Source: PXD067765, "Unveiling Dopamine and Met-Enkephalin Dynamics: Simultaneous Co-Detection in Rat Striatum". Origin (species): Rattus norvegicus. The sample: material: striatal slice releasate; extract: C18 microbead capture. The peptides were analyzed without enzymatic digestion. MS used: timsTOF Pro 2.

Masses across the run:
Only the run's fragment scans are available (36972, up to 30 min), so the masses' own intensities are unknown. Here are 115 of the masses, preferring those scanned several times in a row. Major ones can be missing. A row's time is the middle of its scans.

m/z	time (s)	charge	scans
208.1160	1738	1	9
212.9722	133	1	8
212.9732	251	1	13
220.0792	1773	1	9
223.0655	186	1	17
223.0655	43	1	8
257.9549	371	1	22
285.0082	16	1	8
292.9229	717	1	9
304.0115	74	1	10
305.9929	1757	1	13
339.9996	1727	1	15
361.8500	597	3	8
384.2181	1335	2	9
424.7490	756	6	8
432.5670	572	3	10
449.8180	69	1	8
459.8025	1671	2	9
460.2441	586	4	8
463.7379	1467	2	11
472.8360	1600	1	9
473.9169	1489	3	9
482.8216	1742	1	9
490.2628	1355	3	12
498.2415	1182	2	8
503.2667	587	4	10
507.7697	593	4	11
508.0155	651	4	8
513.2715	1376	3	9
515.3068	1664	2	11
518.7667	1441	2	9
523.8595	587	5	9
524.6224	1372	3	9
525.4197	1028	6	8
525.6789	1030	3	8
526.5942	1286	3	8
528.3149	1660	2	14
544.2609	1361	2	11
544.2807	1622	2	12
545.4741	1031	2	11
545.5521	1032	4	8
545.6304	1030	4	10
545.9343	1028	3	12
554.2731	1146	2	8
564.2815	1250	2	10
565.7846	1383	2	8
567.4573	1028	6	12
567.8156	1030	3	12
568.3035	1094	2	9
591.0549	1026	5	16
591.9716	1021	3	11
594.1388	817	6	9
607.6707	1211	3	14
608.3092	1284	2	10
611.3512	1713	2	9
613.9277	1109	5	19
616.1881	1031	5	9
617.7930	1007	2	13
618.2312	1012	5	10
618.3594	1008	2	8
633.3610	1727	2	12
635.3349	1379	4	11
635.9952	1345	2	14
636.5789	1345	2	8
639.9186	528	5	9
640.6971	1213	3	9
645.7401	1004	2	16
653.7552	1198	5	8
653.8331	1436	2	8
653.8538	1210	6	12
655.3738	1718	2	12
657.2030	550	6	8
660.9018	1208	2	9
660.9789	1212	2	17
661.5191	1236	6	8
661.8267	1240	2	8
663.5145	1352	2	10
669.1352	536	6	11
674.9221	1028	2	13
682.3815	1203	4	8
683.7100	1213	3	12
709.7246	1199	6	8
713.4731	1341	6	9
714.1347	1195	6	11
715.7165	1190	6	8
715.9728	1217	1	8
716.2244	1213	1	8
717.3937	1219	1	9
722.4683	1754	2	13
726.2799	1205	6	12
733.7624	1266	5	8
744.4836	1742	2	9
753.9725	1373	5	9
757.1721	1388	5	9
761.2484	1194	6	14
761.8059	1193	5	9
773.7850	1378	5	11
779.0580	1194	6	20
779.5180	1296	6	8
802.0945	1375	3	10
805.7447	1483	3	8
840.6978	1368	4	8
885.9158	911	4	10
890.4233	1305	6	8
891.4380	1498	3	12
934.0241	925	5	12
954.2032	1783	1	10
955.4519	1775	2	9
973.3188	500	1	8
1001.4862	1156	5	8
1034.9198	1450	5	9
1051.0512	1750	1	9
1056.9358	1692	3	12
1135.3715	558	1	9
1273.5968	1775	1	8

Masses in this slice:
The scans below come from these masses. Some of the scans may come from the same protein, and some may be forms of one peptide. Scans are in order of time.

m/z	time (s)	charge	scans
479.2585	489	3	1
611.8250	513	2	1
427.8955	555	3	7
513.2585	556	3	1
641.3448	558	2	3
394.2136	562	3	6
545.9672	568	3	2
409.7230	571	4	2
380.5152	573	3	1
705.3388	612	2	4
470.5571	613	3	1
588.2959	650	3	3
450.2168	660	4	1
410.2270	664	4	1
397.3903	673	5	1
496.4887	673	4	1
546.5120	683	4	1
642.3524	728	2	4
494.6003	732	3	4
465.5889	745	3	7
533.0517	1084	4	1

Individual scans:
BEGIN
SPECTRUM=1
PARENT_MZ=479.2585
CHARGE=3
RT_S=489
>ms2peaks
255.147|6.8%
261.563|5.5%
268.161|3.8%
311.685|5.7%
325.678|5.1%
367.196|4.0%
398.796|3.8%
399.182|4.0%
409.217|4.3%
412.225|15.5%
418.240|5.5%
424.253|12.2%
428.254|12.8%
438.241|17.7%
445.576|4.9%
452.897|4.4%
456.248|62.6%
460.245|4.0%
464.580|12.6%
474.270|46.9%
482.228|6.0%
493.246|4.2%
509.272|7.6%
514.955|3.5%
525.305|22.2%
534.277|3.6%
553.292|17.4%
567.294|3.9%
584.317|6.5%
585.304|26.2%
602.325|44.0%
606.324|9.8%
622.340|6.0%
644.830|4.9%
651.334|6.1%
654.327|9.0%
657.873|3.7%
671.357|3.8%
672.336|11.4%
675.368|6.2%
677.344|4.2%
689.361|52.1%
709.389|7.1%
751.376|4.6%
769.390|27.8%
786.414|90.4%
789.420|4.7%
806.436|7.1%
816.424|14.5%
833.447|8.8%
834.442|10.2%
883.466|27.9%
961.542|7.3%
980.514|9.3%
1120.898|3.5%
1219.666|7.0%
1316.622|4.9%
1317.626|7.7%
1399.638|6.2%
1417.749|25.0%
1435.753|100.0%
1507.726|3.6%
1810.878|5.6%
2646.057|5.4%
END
Peptide: TPRTPPPSQGKGRG
Confidence: 0.90
Protein: Myelin basic protein (Mbp, P02688)
Labelled peaks:
b6^2 325.678
b8-17^2 409.217
a4 428.254
b4-18 438.241
y13^3 445.576
b4 456.248
y5 474.270
a5 525.305
b5 553.292
y6-17 585.304
y6 602.325
y7-18 671.357
y7-17 672.336
y7 689.361
y8-17 769.390
y8 786.414
a8 806.436
b8-18 816.424
b8 834.442
y9 883.466
y10 980.514
y12-18 1219.666
prec 1435.753

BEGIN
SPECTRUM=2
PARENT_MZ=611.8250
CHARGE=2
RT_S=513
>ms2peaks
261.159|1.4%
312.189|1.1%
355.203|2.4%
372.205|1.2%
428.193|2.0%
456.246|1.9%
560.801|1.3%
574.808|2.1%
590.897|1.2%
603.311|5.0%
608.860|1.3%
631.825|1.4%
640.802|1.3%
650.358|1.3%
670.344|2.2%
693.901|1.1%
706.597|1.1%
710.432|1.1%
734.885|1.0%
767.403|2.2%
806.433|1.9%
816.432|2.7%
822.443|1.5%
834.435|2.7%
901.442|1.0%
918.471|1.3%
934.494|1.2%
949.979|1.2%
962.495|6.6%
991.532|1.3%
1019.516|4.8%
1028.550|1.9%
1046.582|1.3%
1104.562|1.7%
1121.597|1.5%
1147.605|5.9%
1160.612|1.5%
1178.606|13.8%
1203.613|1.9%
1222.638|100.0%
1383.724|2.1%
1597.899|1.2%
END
Compared with scan 1, this peptide measures about 213.12 Da lighter. Shared peaks include that scan's b4 and b8. Moved by the same mass: scan 1's y5 to 261.159 (y3 here), y9 to 670.344 (y7 here), y10 to 767.403 (y8 here).
Peptide: TPRTPPPSQGKG
Confidence: 0.99
Protein: Myelin basic protein (Mbp, P02688)
Labelled peaks:
y3 261.159
b3 355.203
b4 456.246
prec-17^2 603.311
b6 650.358
y7 670.344
y8 767.403
a8 806.433
b8-18 816.432
b8 834.435
a9 934.494
b9 962.495
a10 991.532
b10 1019.516
y11-17 1104.562
y11 1121.597
b11 1147.605
prec 1222.638

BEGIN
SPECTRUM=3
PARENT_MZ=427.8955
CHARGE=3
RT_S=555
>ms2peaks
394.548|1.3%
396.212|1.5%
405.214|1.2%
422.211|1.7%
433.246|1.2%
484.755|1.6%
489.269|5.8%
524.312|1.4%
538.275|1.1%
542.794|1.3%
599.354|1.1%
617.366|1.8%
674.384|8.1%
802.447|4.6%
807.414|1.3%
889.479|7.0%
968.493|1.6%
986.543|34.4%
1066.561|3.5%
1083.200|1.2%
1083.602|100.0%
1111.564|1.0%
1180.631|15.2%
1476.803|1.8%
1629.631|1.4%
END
Peptide: TPPPSQGKGRGLS
Confidence: 0.99
Protein: Myelin basic protein (Mbp, P02688)
Labelled peaks:
prec-17^3 422.211
y10-18^2 484.755
y5 489.269
y6-18 599.354
y6 617.366
y7 674.384
y8 802.447
y9 889.479
y10-18 968.493
y10 986.543
y11-17 1066.561
y11 1083.602
y12 1180.631

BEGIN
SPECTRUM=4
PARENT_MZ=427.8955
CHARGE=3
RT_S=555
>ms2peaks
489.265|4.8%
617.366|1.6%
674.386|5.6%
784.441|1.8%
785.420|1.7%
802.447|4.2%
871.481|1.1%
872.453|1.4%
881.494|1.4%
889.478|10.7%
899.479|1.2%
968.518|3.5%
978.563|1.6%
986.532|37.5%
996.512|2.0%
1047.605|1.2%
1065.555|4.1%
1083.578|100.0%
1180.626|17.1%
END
Same precursor as scan 3 and at about the same time. Shared peaks include scan 3's y5, y6, y7, y8, y9, y10, y11 and y12.
Peptide: TPPPSQGKGRGLS
Confidence: 0.99
Protein: Myelin basic protein (Mbp, P02688)
Labelled peaks:
y5 489.265
y6 617.366
y7 674.386
y8-18 784.441
y8-17 785.420
y8 802.447
y9-18 871.481
y9-17 872.453
y9 889.478
y10-18 968.518
y10 986.532
y11-18 1065.555
y11 1083.578
y12 1180.626

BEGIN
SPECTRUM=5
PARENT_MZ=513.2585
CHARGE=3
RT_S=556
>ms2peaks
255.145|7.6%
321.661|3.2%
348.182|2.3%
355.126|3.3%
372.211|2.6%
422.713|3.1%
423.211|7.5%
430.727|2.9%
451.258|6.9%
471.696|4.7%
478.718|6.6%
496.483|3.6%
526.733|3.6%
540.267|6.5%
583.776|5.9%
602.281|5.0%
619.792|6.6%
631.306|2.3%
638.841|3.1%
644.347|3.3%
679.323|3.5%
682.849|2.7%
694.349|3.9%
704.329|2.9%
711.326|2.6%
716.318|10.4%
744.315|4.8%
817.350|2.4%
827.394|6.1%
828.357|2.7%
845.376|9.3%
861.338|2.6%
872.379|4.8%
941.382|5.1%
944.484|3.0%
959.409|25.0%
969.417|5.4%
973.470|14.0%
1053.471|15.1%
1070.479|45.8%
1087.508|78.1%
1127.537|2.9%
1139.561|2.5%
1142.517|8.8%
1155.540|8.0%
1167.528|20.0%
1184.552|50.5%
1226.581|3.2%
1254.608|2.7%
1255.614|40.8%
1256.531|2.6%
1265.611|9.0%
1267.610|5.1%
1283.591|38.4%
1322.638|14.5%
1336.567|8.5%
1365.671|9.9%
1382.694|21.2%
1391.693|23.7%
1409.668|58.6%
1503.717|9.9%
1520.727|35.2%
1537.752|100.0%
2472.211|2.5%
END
Peptide: KSQRTQDENPVVH
Confidence: 0.99
Protein: Myelin basic protein (Mbp, P02688)
Labelled peaks:
y2 255.145
b7^2 422.713
y4 451.258
b8-17^2 478.718
b10-18^2 583.776
b12-18^2 682.849
y6 694.349
b7-17 827.394
b8 973.470
b9-17 1070.479
b9 1087.508
b10-17 1167.528
b10 1184.552
b11-18 1265.611
y11 1322.638
b12-17 1365.671
b12 1382.694
y12 1409.668
prec 1537.752

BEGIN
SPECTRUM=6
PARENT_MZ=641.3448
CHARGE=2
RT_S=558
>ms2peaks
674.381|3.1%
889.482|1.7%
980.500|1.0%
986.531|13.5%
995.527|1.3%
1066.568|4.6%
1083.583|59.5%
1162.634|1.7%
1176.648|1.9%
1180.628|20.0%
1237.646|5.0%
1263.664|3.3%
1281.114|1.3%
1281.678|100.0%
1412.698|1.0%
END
Same neutral mass as scan 3, at another charge and at about the same time. The peaks in common include scan 3's y7, y9, y10, y11 and y12.
Peptide: TPPPSQGKGRGLS
Confidence: 0.99
Protein: Myelin basic protein (Mbp, P02688)
Labelled peaks:
y7 674.381
y9 889.482
y10 986.531
y11-17 1066.568
y11 1083.583
y12-18 1162.634
b12 1176.648
y12 1180.628
prec 1281.678

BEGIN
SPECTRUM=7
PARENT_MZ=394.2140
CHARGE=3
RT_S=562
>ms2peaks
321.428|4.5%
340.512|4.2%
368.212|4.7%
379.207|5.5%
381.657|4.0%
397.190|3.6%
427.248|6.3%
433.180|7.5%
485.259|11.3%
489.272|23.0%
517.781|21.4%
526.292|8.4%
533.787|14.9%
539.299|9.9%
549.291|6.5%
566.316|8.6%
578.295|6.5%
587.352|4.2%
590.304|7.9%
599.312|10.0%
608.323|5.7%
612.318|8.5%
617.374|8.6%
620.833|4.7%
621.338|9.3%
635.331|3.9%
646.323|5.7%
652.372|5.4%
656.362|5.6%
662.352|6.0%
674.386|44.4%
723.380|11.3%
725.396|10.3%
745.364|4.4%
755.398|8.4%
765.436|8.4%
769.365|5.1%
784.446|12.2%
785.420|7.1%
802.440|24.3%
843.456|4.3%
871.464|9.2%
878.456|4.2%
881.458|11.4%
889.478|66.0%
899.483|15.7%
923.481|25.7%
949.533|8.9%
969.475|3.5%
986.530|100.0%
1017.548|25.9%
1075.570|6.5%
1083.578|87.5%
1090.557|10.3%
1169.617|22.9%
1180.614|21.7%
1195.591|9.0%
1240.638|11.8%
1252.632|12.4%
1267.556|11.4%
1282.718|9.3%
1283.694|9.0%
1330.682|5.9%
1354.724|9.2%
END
Relative to scan 3, the neutral mass is about 101.04 Da lighter. Recurring here: scan 3's y5, y6, y7, y8, y9, y10 and y11.
Peptide: PPPSQGKGRGLS
Confidence: 0.99
Protein: Myelin basic protein (Mbp, P02688)
Labelled peaks:
y10-17^2 485.259
y5 489.272
y11-17^2 533.787
y6 617.374
y7-18 656.362
y7 674.386
y8-18 784.446
y8-17 785.420
y8 802.440
y9-18 871.464
y9 889.478
y10 986.530
b11 1075.570
y11 1083.578
prec 1180.614

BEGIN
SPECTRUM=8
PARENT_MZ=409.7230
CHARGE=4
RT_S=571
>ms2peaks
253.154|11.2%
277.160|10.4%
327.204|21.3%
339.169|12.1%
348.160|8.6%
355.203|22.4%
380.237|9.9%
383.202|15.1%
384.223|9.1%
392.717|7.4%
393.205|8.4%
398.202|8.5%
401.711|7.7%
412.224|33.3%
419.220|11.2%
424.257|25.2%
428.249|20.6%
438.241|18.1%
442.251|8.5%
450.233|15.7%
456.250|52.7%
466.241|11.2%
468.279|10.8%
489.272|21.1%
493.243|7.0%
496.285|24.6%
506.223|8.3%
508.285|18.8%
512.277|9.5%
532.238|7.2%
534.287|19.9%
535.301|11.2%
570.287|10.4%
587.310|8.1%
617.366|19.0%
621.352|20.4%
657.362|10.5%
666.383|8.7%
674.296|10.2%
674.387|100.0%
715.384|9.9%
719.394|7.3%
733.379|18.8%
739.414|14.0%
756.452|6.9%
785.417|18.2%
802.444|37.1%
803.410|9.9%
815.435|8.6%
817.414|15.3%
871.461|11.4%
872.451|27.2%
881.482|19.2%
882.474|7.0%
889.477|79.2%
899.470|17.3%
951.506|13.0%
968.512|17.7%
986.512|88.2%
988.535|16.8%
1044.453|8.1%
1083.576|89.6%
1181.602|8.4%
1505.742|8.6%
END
Relative to scan 1, this peptide measures about 200.11 Da heavier. Shared peaks include scan 1's b4. Moved by the same mass: that scan's y5 to 674.387 (y7 here), y6 to 802.444 (y8 here), y7 to 889.477 (y9 here), y8 to 986.512 (y10 here), y9 to 1083.576 (y11 here).
Peptide: TPRTPPPSQGKGRGLS
Confidence: 0.99
Protein: Myelin basic protein (Mbp, P02688)
Labelled peaks:
b5^2 277.160
a3 327.204
b3 355.203
b11^3 383.202
y8-18^2 392.717
y8-17^2 393.205
b4-18 438.241
b4 456.250
y5 489.272
y15^3 512.277
b5-18 535.301
y6 617.366
y7-17 657.362
y7 674.387
y14^2 719.394
y8-17 785.417
y8 802.444
b8-17 817.414
y9-18 871.461
y9-17 872.451
y9 889.477
y10-18 968.512
y10 986.512
y11 1083.576

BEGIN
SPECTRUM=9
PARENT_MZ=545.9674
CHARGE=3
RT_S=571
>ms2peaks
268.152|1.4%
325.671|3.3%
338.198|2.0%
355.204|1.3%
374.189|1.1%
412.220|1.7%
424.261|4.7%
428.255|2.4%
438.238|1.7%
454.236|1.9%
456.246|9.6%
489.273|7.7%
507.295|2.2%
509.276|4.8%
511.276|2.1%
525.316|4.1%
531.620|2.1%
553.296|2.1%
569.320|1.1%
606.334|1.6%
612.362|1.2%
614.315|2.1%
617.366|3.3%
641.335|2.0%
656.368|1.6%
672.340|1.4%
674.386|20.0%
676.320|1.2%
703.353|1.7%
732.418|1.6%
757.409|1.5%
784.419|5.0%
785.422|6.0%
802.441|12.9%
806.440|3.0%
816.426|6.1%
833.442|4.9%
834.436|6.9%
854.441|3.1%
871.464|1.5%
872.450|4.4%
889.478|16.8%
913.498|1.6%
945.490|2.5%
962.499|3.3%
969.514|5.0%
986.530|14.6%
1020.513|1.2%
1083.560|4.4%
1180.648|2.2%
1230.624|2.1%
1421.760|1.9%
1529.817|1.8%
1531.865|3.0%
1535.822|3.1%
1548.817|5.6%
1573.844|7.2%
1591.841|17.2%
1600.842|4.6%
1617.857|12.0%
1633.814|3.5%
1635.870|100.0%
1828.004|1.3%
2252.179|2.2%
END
The same neutral mass as scan 8, in a different charge state and at about the same time. Recurring here: that scan's b4, y5, y6, y7, y8, y9, y10 and y11.
Peptide: TPRTPPPSQGKGRGLS
Confidence: 0.99
Protein: Myelin basic protein (Mbp, P02688)
Labelled peaks:
b5-18^2 268.152
b6^2 325.671
b3 355.204
a4 428.255
b4-18 438.238
b4 456.246
y5 489.273
b5 553.296
y6 617.366
y13^2 641.335
y7-18 656.368
b13-17^2 672.340
y7 674.386
b15-17^2 757.409
y8-18 784.419
y8-17 785.422
y8 802.441
a8 806.440
b8-18 816.426
b8 834.436
y9-18 871.464
y9-17 872.450
y9 889.478
b9-17 945.490
b9 962.499
y10-17 969.514
y10 986.530
y11 1083.560
y12 1180.648
prec 1635.870

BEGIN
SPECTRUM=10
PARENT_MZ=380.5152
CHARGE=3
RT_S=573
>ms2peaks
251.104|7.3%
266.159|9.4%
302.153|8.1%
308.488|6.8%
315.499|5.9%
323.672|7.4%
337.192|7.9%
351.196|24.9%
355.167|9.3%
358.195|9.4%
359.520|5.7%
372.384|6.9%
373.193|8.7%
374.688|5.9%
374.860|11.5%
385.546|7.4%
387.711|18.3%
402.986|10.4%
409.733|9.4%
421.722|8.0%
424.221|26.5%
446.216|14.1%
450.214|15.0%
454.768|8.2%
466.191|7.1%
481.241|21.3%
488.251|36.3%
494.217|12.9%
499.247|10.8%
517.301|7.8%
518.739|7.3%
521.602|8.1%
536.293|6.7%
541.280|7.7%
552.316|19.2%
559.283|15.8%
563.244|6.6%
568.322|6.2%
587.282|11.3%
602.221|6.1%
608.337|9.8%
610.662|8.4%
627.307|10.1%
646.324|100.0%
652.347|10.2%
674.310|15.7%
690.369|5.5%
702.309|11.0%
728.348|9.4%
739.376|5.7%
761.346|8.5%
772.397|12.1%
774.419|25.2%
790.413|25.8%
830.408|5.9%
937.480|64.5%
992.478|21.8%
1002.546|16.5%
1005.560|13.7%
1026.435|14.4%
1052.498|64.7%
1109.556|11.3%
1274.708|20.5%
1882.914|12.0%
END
Peptide: SDYKSAHKGF
Confidence: 0.99
Protein: Myelin basic protein (Mbp, P02688)
Labelled peaks:
internal-HK 266.159
y6^2 323.672
internal-AHK 337.192
y3 351.196
y7^2 387.711
internal-KSAH 424.221
b8-18^2 450.214
y4 488.251
b4 494.217
y5 559.283
b5-18 563.244
y6 646.324
y7 774.419
y8 937.480
y9 1052.498

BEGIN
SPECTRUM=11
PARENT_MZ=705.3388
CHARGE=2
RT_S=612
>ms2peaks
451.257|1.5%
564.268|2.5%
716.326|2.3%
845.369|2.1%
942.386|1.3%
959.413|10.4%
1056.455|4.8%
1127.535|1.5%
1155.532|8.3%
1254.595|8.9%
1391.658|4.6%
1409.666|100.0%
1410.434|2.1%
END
Against scan 5, this peptide measures about 128.09 Da lighter. The peaks in common include scan 5's y4. Moved by the same mass: scan 5's b8 to 845.369 (b7 here), b9 to 959.413 (b8 here), b10 to 1056.455 (b9 here), b12 to 1254.595 (b11 here).
Peptide: SQRTQDENPVVH
Confidence: 0.99
Protein: Myelin basic protein (Mbp, P02688)
Labelled peaks:
y4 451.257
b6 716.326
b7 845.369
b8-17 942.386
b8 959.413
b9 1056.455
a10 1127.535
b10 1155.532
b11 1254.595
prec 1409.666

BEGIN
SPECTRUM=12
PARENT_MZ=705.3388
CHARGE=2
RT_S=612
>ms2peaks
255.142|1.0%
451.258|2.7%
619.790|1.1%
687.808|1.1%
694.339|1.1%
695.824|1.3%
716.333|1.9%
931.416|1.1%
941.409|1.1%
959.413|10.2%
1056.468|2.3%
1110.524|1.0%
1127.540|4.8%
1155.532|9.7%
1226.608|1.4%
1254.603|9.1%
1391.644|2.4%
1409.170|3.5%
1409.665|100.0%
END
The same precursor as scan 11 and at about the same time. Recurring here: that scan's b6, b8, b9, b10, b11 and y4.
Peptide: SQRTQDENPVVH
Confidence: 0.90
Protein: Myelin basic protein (Mbp, P02688)
Labelled peaks:
y2 255.142
y4 451.258
y6 694.339
b6 716.333
a8 931.416
b8-18 941.409
b8 959.413
b9 1056.468
a10 1127.540
b10 1155.532
a11 1226.608
b11 1254.603
prec 1409.665

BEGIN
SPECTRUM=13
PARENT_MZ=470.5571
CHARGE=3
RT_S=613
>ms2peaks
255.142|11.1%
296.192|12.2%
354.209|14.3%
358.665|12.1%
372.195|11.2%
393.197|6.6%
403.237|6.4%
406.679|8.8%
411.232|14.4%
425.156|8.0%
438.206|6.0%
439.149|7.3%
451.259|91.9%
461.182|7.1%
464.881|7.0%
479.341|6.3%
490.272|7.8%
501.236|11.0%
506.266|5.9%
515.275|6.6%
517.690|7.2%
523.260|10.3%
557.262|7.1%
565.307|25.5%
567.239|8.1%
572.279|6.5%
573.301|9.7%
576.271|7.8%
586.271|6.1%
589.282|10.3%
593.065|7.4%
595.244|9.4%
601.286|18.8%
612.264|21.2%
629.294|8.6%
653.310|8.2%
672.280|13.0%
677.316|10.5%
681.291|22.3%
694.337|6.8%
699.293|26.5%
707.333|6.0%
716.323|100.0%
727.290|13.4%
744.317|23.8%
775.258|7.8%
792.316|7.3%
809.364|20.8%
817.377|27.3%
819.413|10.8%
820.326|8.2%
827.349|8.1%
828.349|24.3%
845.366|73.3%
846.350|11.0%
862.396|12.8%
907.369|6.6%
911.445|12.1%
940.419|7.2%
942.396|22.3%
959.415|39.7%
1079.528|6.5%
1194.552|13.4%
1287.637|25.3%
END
Same neutral mass as scan 11, in a different charge state and at about the same time. Recurring here: scan 11's b6, b7, b8 and y4.
Peptide: SQRTQDENPVVH
Confidence: 0.99
Protein: Myelin basic protein (Mbp, P02688)
Labelled peaks:
y2 255.142
internal-PVV 296.192
y3 354.209
b6^2 358.665
b3 372.195
y4 451.259
prec-17^3 464.881
internal-RTQD 501.236
y5 565.307
a5 573.301
y10-17^2 589.282
b5 601.286
y11-17^2 653.310
y6-17 677.316
y6 694.337
b6-17 699.293
b6 716.323
y7 809.364
a7 817.377
b7-18 827.349
b7-17 828.349
b7 845.366
b8-17 942.396
b8 959.415
y10 1194.552

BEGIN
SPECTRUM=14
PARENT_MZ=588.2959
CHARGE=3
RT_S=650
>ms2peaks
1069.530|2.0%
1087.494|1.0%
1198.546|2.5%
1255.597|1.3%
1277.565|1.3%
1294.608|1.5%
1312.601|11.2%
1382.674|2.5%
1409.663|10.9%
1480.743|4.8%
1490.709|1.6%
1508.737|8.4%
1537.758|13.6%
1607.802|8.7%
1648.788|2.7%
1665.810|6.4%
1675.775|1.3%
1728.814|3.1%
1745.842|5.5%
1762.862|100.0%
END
Against scan 5, the neutral mass is about 225.11 Da heavier. Moved by the same mass: scan 5's b9 to 1312.601 (b11 here), b10 to 1409.663 (b12 here), b12 to 1607.802 (b14 here).
Peptide: PQKSQRTQDENPVVH
Confidence: 0.99
Protein: Myelin basic protein (Mbp, P02688)
Labelled peaks:
b9 1069.530
b11-18 1294.608
b11 1312.601
b12 1409.663
a13 1480.743
b13-18 1490.709
b13 1508.737
y13 1537.758
b14 1607.802
y14-17 1648.788
y14 1665.810
prec 1762.862

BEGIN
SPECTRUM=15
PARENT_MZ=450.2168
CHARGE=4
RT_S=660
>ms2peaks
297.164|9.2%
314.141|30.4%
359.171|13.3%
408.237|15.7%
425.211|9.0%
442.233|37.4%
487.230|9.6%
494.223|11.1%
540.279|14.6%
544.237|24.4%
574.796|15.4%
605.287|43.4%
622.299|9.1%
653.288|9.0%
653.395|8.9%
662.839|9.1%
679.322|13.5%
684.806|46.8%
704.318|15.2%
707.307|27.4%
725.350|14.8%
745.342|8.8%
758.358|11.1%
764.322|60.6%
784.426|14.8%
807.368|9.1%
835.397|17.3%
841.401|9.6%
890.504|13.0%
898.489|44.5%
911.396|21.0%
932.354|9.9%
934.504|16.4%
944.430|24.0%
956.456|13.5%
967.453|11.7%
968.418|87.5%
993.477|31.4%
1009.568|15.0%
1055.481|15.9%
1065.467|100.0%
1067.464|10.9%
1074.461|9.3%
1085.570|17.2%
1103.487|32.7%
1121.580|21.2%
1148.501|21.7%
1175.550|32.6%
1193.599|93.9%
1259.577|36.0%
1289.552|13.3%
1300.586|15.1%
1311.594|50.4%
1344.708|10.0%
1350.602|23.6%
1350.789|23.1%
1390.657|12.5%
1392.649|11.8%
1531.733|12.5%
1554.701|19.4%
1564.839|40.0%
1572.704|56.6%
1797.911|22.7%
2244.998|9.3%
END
Peptide: KPGFGYGGRASDYKSAH
Confidence: 0.99
Protein: Myelin basic protein (Mbp, P02688)
Labelled peaks:
y3 314.141
internal-PGFG 359.171
y4-17 425.211
y4 442.233
b10-18^2 487.230
internal-SDYK 494.223
y11^2 574.796
y5 605.287
y13^2 684.806
y14^2 758.358
y7 807.368
y16^2 835.397
y10-17 1074.461
y11 1148.501
b12-18 1175.550
b12 1193.599
y12 1311.594
y13-18 1350.602
b15-17 1554.701
y15 1572.704

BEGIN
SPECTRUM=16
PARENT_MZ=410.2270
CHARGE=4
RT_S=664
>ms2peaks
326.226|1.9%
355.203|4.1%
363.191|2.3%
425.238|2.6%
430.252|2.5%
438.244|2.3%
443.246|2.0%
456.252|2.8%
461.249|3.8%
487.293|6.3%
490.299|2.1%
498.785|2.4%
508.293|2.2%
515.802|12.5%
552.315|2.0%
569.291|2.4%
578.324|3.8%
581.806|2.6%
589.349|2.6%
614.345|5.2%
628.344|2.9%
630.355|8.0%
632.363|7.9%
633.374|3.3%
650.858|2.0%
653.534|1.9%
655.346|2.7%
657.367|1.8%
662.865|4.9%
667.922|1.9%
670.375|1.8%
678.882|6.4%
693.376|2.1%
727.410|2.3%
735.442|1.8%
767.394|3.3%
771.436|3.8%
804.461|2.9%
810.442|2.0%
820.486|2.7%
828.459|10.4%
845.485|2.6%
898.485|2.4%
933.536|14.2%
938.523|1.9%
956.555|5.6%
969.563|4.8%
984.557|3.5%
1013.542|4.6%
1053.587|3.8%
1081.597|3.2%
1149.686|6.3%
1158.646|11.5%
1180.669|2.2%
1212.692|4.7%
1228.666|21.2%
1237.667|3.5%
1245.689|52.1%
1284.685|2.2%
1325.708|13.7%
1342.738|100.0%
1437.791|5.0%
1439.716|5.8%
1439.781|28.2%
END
Relative to scan 6, the neutral mass is about 356.20 Da heavier. Shifted by that mass: scan 6's y9 to 1245.689 (y12 here), y10 to 1342.738 (y13 here), y11 to 1439.781 (y14 here).
Peptide: TPPPSQGKGRGLSLSR
Confidence: 0.99
Protein: Myelin basic protein (Mbp, P02688)
Labelled peaks:
y9^2 487.293
y10^2 515.802
y6 632.363
y6 13C 633.374
y13-18^2 662.865
y7-17 771.436
y8-17 828.459
y8 845.485
y9-17 956.555
y11 1158.646
y12-17 1228.666
y12 1245.689
y13-17 1325.708
y13 1342.738
y14 1439.781

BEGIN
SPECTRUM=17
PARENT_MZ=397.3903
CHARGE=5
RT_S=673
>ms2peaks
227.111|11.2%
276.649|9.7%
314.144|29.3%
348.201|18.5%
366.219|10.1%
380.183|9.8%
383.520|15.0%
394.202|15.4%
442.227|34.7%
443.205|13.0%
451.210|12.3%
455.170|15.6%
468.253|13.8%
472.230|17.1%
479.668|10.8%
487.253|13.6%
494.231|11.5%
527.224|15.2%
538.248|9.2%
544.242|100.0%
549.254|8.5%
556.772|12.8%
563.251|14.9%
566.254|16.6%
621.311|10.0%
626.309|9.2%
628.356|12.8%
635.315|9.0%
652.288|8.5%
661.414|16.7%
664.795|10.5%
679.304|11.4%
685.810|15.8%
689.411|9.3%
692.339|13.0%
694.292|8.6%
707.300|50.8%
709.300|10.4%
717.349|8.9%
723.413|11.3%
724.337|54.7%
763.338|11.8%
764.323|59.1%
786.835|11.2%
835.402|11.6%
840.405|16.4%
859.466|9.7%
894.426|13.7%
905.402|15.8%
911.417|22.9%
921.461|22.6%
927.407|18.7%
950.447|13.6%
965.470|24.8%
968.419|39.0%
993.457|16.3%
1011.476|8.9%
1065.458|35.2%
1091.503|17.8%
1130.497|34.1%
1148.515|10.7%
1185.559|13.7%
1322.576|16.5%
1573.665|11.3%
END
Compared with scan 15, this peptide measures about 185.08 Da heavier. The peaks in common include scan 15's y3, y4 and y11.
Peptide: GQKPGFGYGGRASDYKSAH
Confidence: 0.90
Protein: Myelin basic protein (Mbp, P02688)
Labelled peaks:
y2 227.111
y3 314.144
y11^3 383.520
b4-17 394.202
y4 442.227
b5-17 451.210
b5 468.253
y11-17^2 566.254
y15^2 786.835
b8 835.402
b18-18^2 905.402
y10 1091.503
y11-18 1130.497
y11 1148.515

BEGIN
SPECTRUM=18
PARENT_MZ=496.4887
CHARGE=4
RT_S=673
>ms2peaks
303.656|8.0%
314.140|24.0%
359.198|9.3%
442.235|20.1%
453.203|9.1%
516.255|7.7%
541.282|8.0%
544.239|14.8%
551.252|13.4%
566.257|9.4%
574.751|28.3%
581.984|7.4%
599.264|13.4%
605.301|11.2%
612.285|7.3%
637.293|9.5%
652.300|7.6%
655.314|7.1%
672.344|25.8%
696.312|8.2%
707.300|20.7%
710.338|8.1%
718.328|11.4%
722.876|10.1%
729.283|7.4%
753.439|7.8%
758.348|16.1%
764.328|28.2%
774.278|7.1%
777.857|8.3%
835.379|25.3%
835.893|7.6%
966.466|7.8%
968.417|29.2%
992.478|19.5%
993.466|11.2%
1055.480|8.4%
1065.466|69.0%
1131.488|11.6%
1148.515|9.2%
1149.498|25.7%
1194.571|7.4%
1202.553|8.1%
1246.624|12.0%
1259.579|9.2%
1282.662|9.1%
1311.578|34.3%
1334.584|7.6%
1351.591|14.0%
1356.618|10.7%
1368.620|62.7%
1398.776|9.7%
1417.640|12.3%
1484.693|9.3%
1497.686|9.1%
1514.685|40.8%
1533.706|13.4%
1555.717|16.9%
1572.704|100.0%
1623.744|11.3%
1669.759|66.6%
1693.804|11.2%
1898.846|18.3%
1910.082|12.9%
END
The same neutral mass as scan 17, in a different charge state and at about the same time. Recurring here: that scan's y3, y4 and y11.
Peptide: GQKPGFGYGGRASDYKSAH
Confidence: 0.90
Protein: Myelin basic protein (Mbp, P02688)
Labelled peaks:
y3 314.140
y4 442.235
y11-17^2 566.257
y11^2 574.751
y5 605.301
b7-17 655.314
b7 672.344
y14^2 758.348
y15-18^2 777.857
b8 835.379
y11-17 1131.488
y11 1148.515
b13-17 1246.624
y12 1311.578
y13-17 1351.591
y13 1368.620
y14-18 1497.686
y15-17 1555.717
y15 1572.704
b16 1669.759

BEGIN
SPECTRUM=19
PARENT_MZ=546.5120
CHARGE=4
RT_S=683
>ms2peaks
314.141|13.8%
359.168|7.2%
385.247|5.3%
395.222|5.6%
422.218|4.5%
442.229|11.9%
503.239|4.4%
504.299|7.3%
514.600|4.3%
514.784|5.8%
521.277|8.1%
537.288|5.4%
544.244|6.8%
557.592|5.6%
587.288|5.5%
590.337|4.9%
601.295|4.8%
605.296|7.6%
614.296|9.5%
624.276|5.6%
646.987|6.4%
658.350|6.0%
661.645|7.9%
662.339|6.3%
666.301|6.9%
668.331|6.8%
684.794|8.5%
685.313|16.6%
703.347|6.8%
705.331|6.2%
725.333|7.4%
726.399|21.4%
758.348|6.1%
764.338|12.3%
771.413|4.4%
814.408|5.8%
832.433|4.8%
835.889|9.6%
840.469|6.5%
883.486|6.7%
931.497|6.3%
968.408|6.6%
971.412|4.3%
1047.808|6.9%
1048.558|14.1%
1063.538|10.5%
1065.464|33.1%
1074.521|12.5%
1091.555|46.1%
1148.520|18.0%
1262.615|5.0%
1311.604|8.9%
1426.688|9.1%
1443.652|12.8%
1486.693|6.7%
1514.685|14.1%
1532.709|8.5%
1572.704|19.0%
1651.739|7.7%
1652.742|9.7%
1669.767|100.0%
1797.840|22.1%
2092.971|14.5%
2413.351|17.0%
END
Relative to scan 18, the neutral mass is about 200.09 Da heavier. Recurring here: scan 18's y3, y4, y5, y11, y12, y14^2 and y15.
Peptide: AEGQKPGFGYGGRASDYKSAH
Confidence: 0.99
Protein: Myelin basic protein (Mbp, P02688)
Labelled peaks:
y3 314.141
internal-PGFG 359.168
y4 442.229
y5-18 587.288
y5 605.296
y19^3 661.645
b7 668.331
y13^2 684.794
y14^2 758.348
b11-18 1074.521
y10 1091.555
y11 1148.520
y12 1311.604
y15 1572.704
y16-18 1651.739
y16-17 1652.742
y16 1669.767
y17 1797.840

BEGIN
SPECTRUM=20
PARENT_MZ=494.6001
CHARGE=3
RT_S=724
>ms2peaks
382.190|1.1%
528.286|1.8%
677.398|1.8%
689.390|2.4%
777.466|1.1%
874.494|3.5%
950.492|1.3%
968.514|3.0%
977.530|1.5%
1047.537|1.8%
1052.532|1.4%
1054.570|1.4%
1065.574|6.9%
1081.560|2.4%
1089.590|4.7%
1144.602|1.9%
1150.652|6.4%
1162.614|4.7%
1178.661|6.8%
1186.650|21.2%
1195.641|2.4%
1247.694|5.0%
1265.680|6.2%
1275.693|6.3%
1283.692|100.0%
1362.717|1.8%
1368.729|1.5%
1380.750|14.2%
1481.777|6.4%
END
Against scan 16, this peptide measures about 156.10 Da lighter. Shifted by that mass: that scan's y8 to 689.390 (y7 here), y12 to 1089.590 (y11 here), y13 to 1186.650 (y12 here), y14 to 1283.692 (y13 here).
Peptide: TPPPSQGKGRGLSLS
Confidence: 0.90
Protein: Myelin basic protein (Mbp, P02688)
Labelled peaks:
y7 689.390
y9 874.494
y11 1089.590
y12 1186.650
y13-18 1265.680
y13 1283.692
y14-18 1362.717
y14 1380.750
prec 1481.777

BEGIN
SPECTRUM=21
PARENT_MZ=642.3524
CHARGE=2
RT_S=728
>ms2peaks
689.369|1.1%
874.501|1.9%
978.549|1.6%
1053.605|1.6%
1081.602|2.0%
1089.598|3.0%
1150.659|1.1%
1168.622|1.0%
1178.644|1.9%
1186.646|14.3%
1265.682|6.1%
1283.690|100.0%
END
Relative to scan 20, the neutral mass is about 198.09 Da lighter. The peaks in common include that scan's y9, y11 and y12.
Peptide: PPSQGKGRGLSLS
Confidence: 0.99
Protein: Myelin basic protein (Mbp, P02688)
Labelled peaks:
y7 689.369
y9 874.501
b10 978.549
y11 1089.598
a12 1150.659
y12-18 1168.622
b12 1178.644
y12 1186.646
prec 1283.690

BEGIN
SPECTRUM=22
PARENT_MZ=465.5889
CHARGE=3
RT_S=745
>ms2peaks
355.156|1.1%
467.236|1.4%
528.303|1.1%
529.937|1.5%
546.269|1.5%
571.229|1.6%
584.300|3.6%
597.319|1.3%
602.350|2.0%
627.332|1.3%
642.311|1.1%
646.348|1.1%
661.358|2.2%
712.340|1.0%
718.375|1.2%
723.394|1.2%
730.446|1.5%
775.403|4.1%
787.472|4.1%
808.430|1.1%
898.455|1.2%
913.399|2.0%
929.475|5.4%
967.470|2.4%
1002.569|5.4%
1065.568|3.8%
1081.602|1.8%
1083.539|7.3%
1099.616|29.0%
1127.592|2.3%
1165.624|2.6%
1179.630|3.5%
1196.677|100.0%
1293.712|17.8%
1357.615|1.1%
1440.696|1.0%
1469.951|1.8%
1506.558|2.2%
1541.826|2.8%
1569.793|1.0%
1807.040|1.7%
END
Against scan 20, the neutral mass is about 87.03 Da lighter. Shifted by that mass: that scan's y7 to 602.350 (y6 here), y9 to 787.472 (y8 here), y11 to 1002.569 (y10 here), y12 to 1099.616 (y11 here), y13 to 1196.677 (y12 here).
Peptide: TPPPSQGKGRGLSL
Confidence: 0.95
Protein: Myelin basic protein (Mbp, P02688)
Labelled peaks:
y5-17 528.303
y6 602.350
y7 730.446
b8-18 775.403
y8 787.472
y10 1002.569
y11-18 1081.602
y11 1099.616
y12-17 1179.630
y12 1196.677
y13 1293.712

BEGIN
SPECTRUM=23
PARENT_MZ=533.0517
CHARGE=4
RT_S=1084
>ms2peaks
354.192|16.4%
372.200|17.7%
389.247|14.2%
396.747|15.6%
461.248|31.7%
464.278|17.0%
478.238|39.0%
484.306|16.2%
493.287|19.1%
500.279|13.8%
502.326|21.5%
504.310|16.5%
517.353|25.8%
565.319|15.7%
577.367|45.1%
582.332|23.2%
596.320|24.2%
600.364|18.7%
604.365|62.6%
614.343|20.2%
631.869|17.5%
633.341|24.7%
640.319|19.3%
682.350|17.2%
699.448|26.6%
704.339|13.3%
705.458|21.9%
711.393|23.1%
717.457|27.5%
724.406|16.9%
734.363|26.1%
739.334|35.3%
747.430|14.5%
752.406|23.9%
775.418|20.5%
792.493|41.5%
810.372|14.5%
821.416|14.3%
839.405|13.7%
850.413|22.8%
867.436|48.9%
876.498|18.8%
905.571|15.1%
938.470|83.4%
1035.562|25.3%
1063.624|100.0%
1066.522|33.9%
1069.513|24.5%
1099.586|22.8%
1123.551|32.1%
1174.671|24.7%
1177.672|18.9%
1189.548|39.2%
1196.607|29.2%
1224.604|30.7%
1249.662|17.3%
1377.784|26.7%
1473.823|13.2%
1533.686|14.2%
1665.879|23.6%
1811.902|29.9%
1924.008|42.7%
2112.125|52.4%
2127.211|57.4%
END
Peptide: KGFKGAYDAQGTLSKIFKLG
Confidence: 0.99
Protein: Myelin basic protein (Mbp, P02688)
Labelled peaks:
internal-KIF 389.247
y7^2 396.747
y4 464.278
b5-18 500.279
internal-KIFK 517.353
y5 577.367
y12^2 631.869
b14-17^2 704.339
y6 705.458
a7 724.406
b7 752.406
y7 792.493
b8-17 850.413
b8 867.436
y8 905.571
b9 938.470
y10 1063.624
b10 1066.522
b11 1123.551
y11-17 1174.671
a12 1196.607
b12 1224.604
y13 1377.784
b16 1665.879
b18-17 1924.008

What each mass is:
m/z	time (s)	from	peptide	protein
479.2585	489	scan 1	TPRTPPPSQGKGRG	Mbp
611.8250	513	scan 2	TPRTPPPSQGKG	Mbp
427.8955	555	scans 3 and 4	TPPPSQGKGRGLS	Mbp
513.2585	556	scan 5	KSQRTQDENPVVH	Mbp
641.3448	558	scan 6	TPPPSQGKGRGLS	Mbp
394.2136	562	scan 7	PPPSQGKGRGLS	Mbp
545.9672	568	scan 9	TPRTPPPSQGKGRGLS	Mbp
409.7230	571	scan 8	TPRTPPPSQGKGRGLS	Mbp
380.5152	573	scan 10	SDYKSAHKGF	Mbp
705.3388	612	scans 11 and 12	SQRTQDENPVVH	Mbp
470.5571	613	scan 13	SQRTQDENPVVH	Mbp
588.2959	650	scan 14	PQKSQRTQDENPVVH	Mbp
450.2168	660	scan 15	KPGFGYGGRASDYKSAH	Mbp
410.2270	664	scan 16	TPPPSQGKGRGLSLSR	Mbp
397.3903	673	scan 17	GQKPGFGYGGRASDYKSAH	Mbp
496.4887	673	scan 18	GQKPGFGYGGRASDYKSAH	Mbp
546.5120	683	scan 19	AEGQKPGFGYGGRASDYKSAH	Mbp
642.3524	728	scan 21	PPSQGKGRGLSLS	Mbp
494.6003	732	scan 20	TPPPSQGKGRGLSLS	Mbp
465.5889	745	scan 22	TPPPSQGKGRGLSL	Mbp
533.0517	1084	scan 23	KGFKGAYDAQGTLSKIFKLG	Mbp

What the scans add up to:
- Scans 1, 2, 3, 4, 5, 6, 7, 8, 9, 10, 11, 12, 13, 14, 15, 16, 17, 18, 19, 20, 21, 22 and 23: 17 peptides of Myelin basic protein (Mbp, P02688). These scans cover residues 98-112, 119-137 and 142-182 of its 195 residues.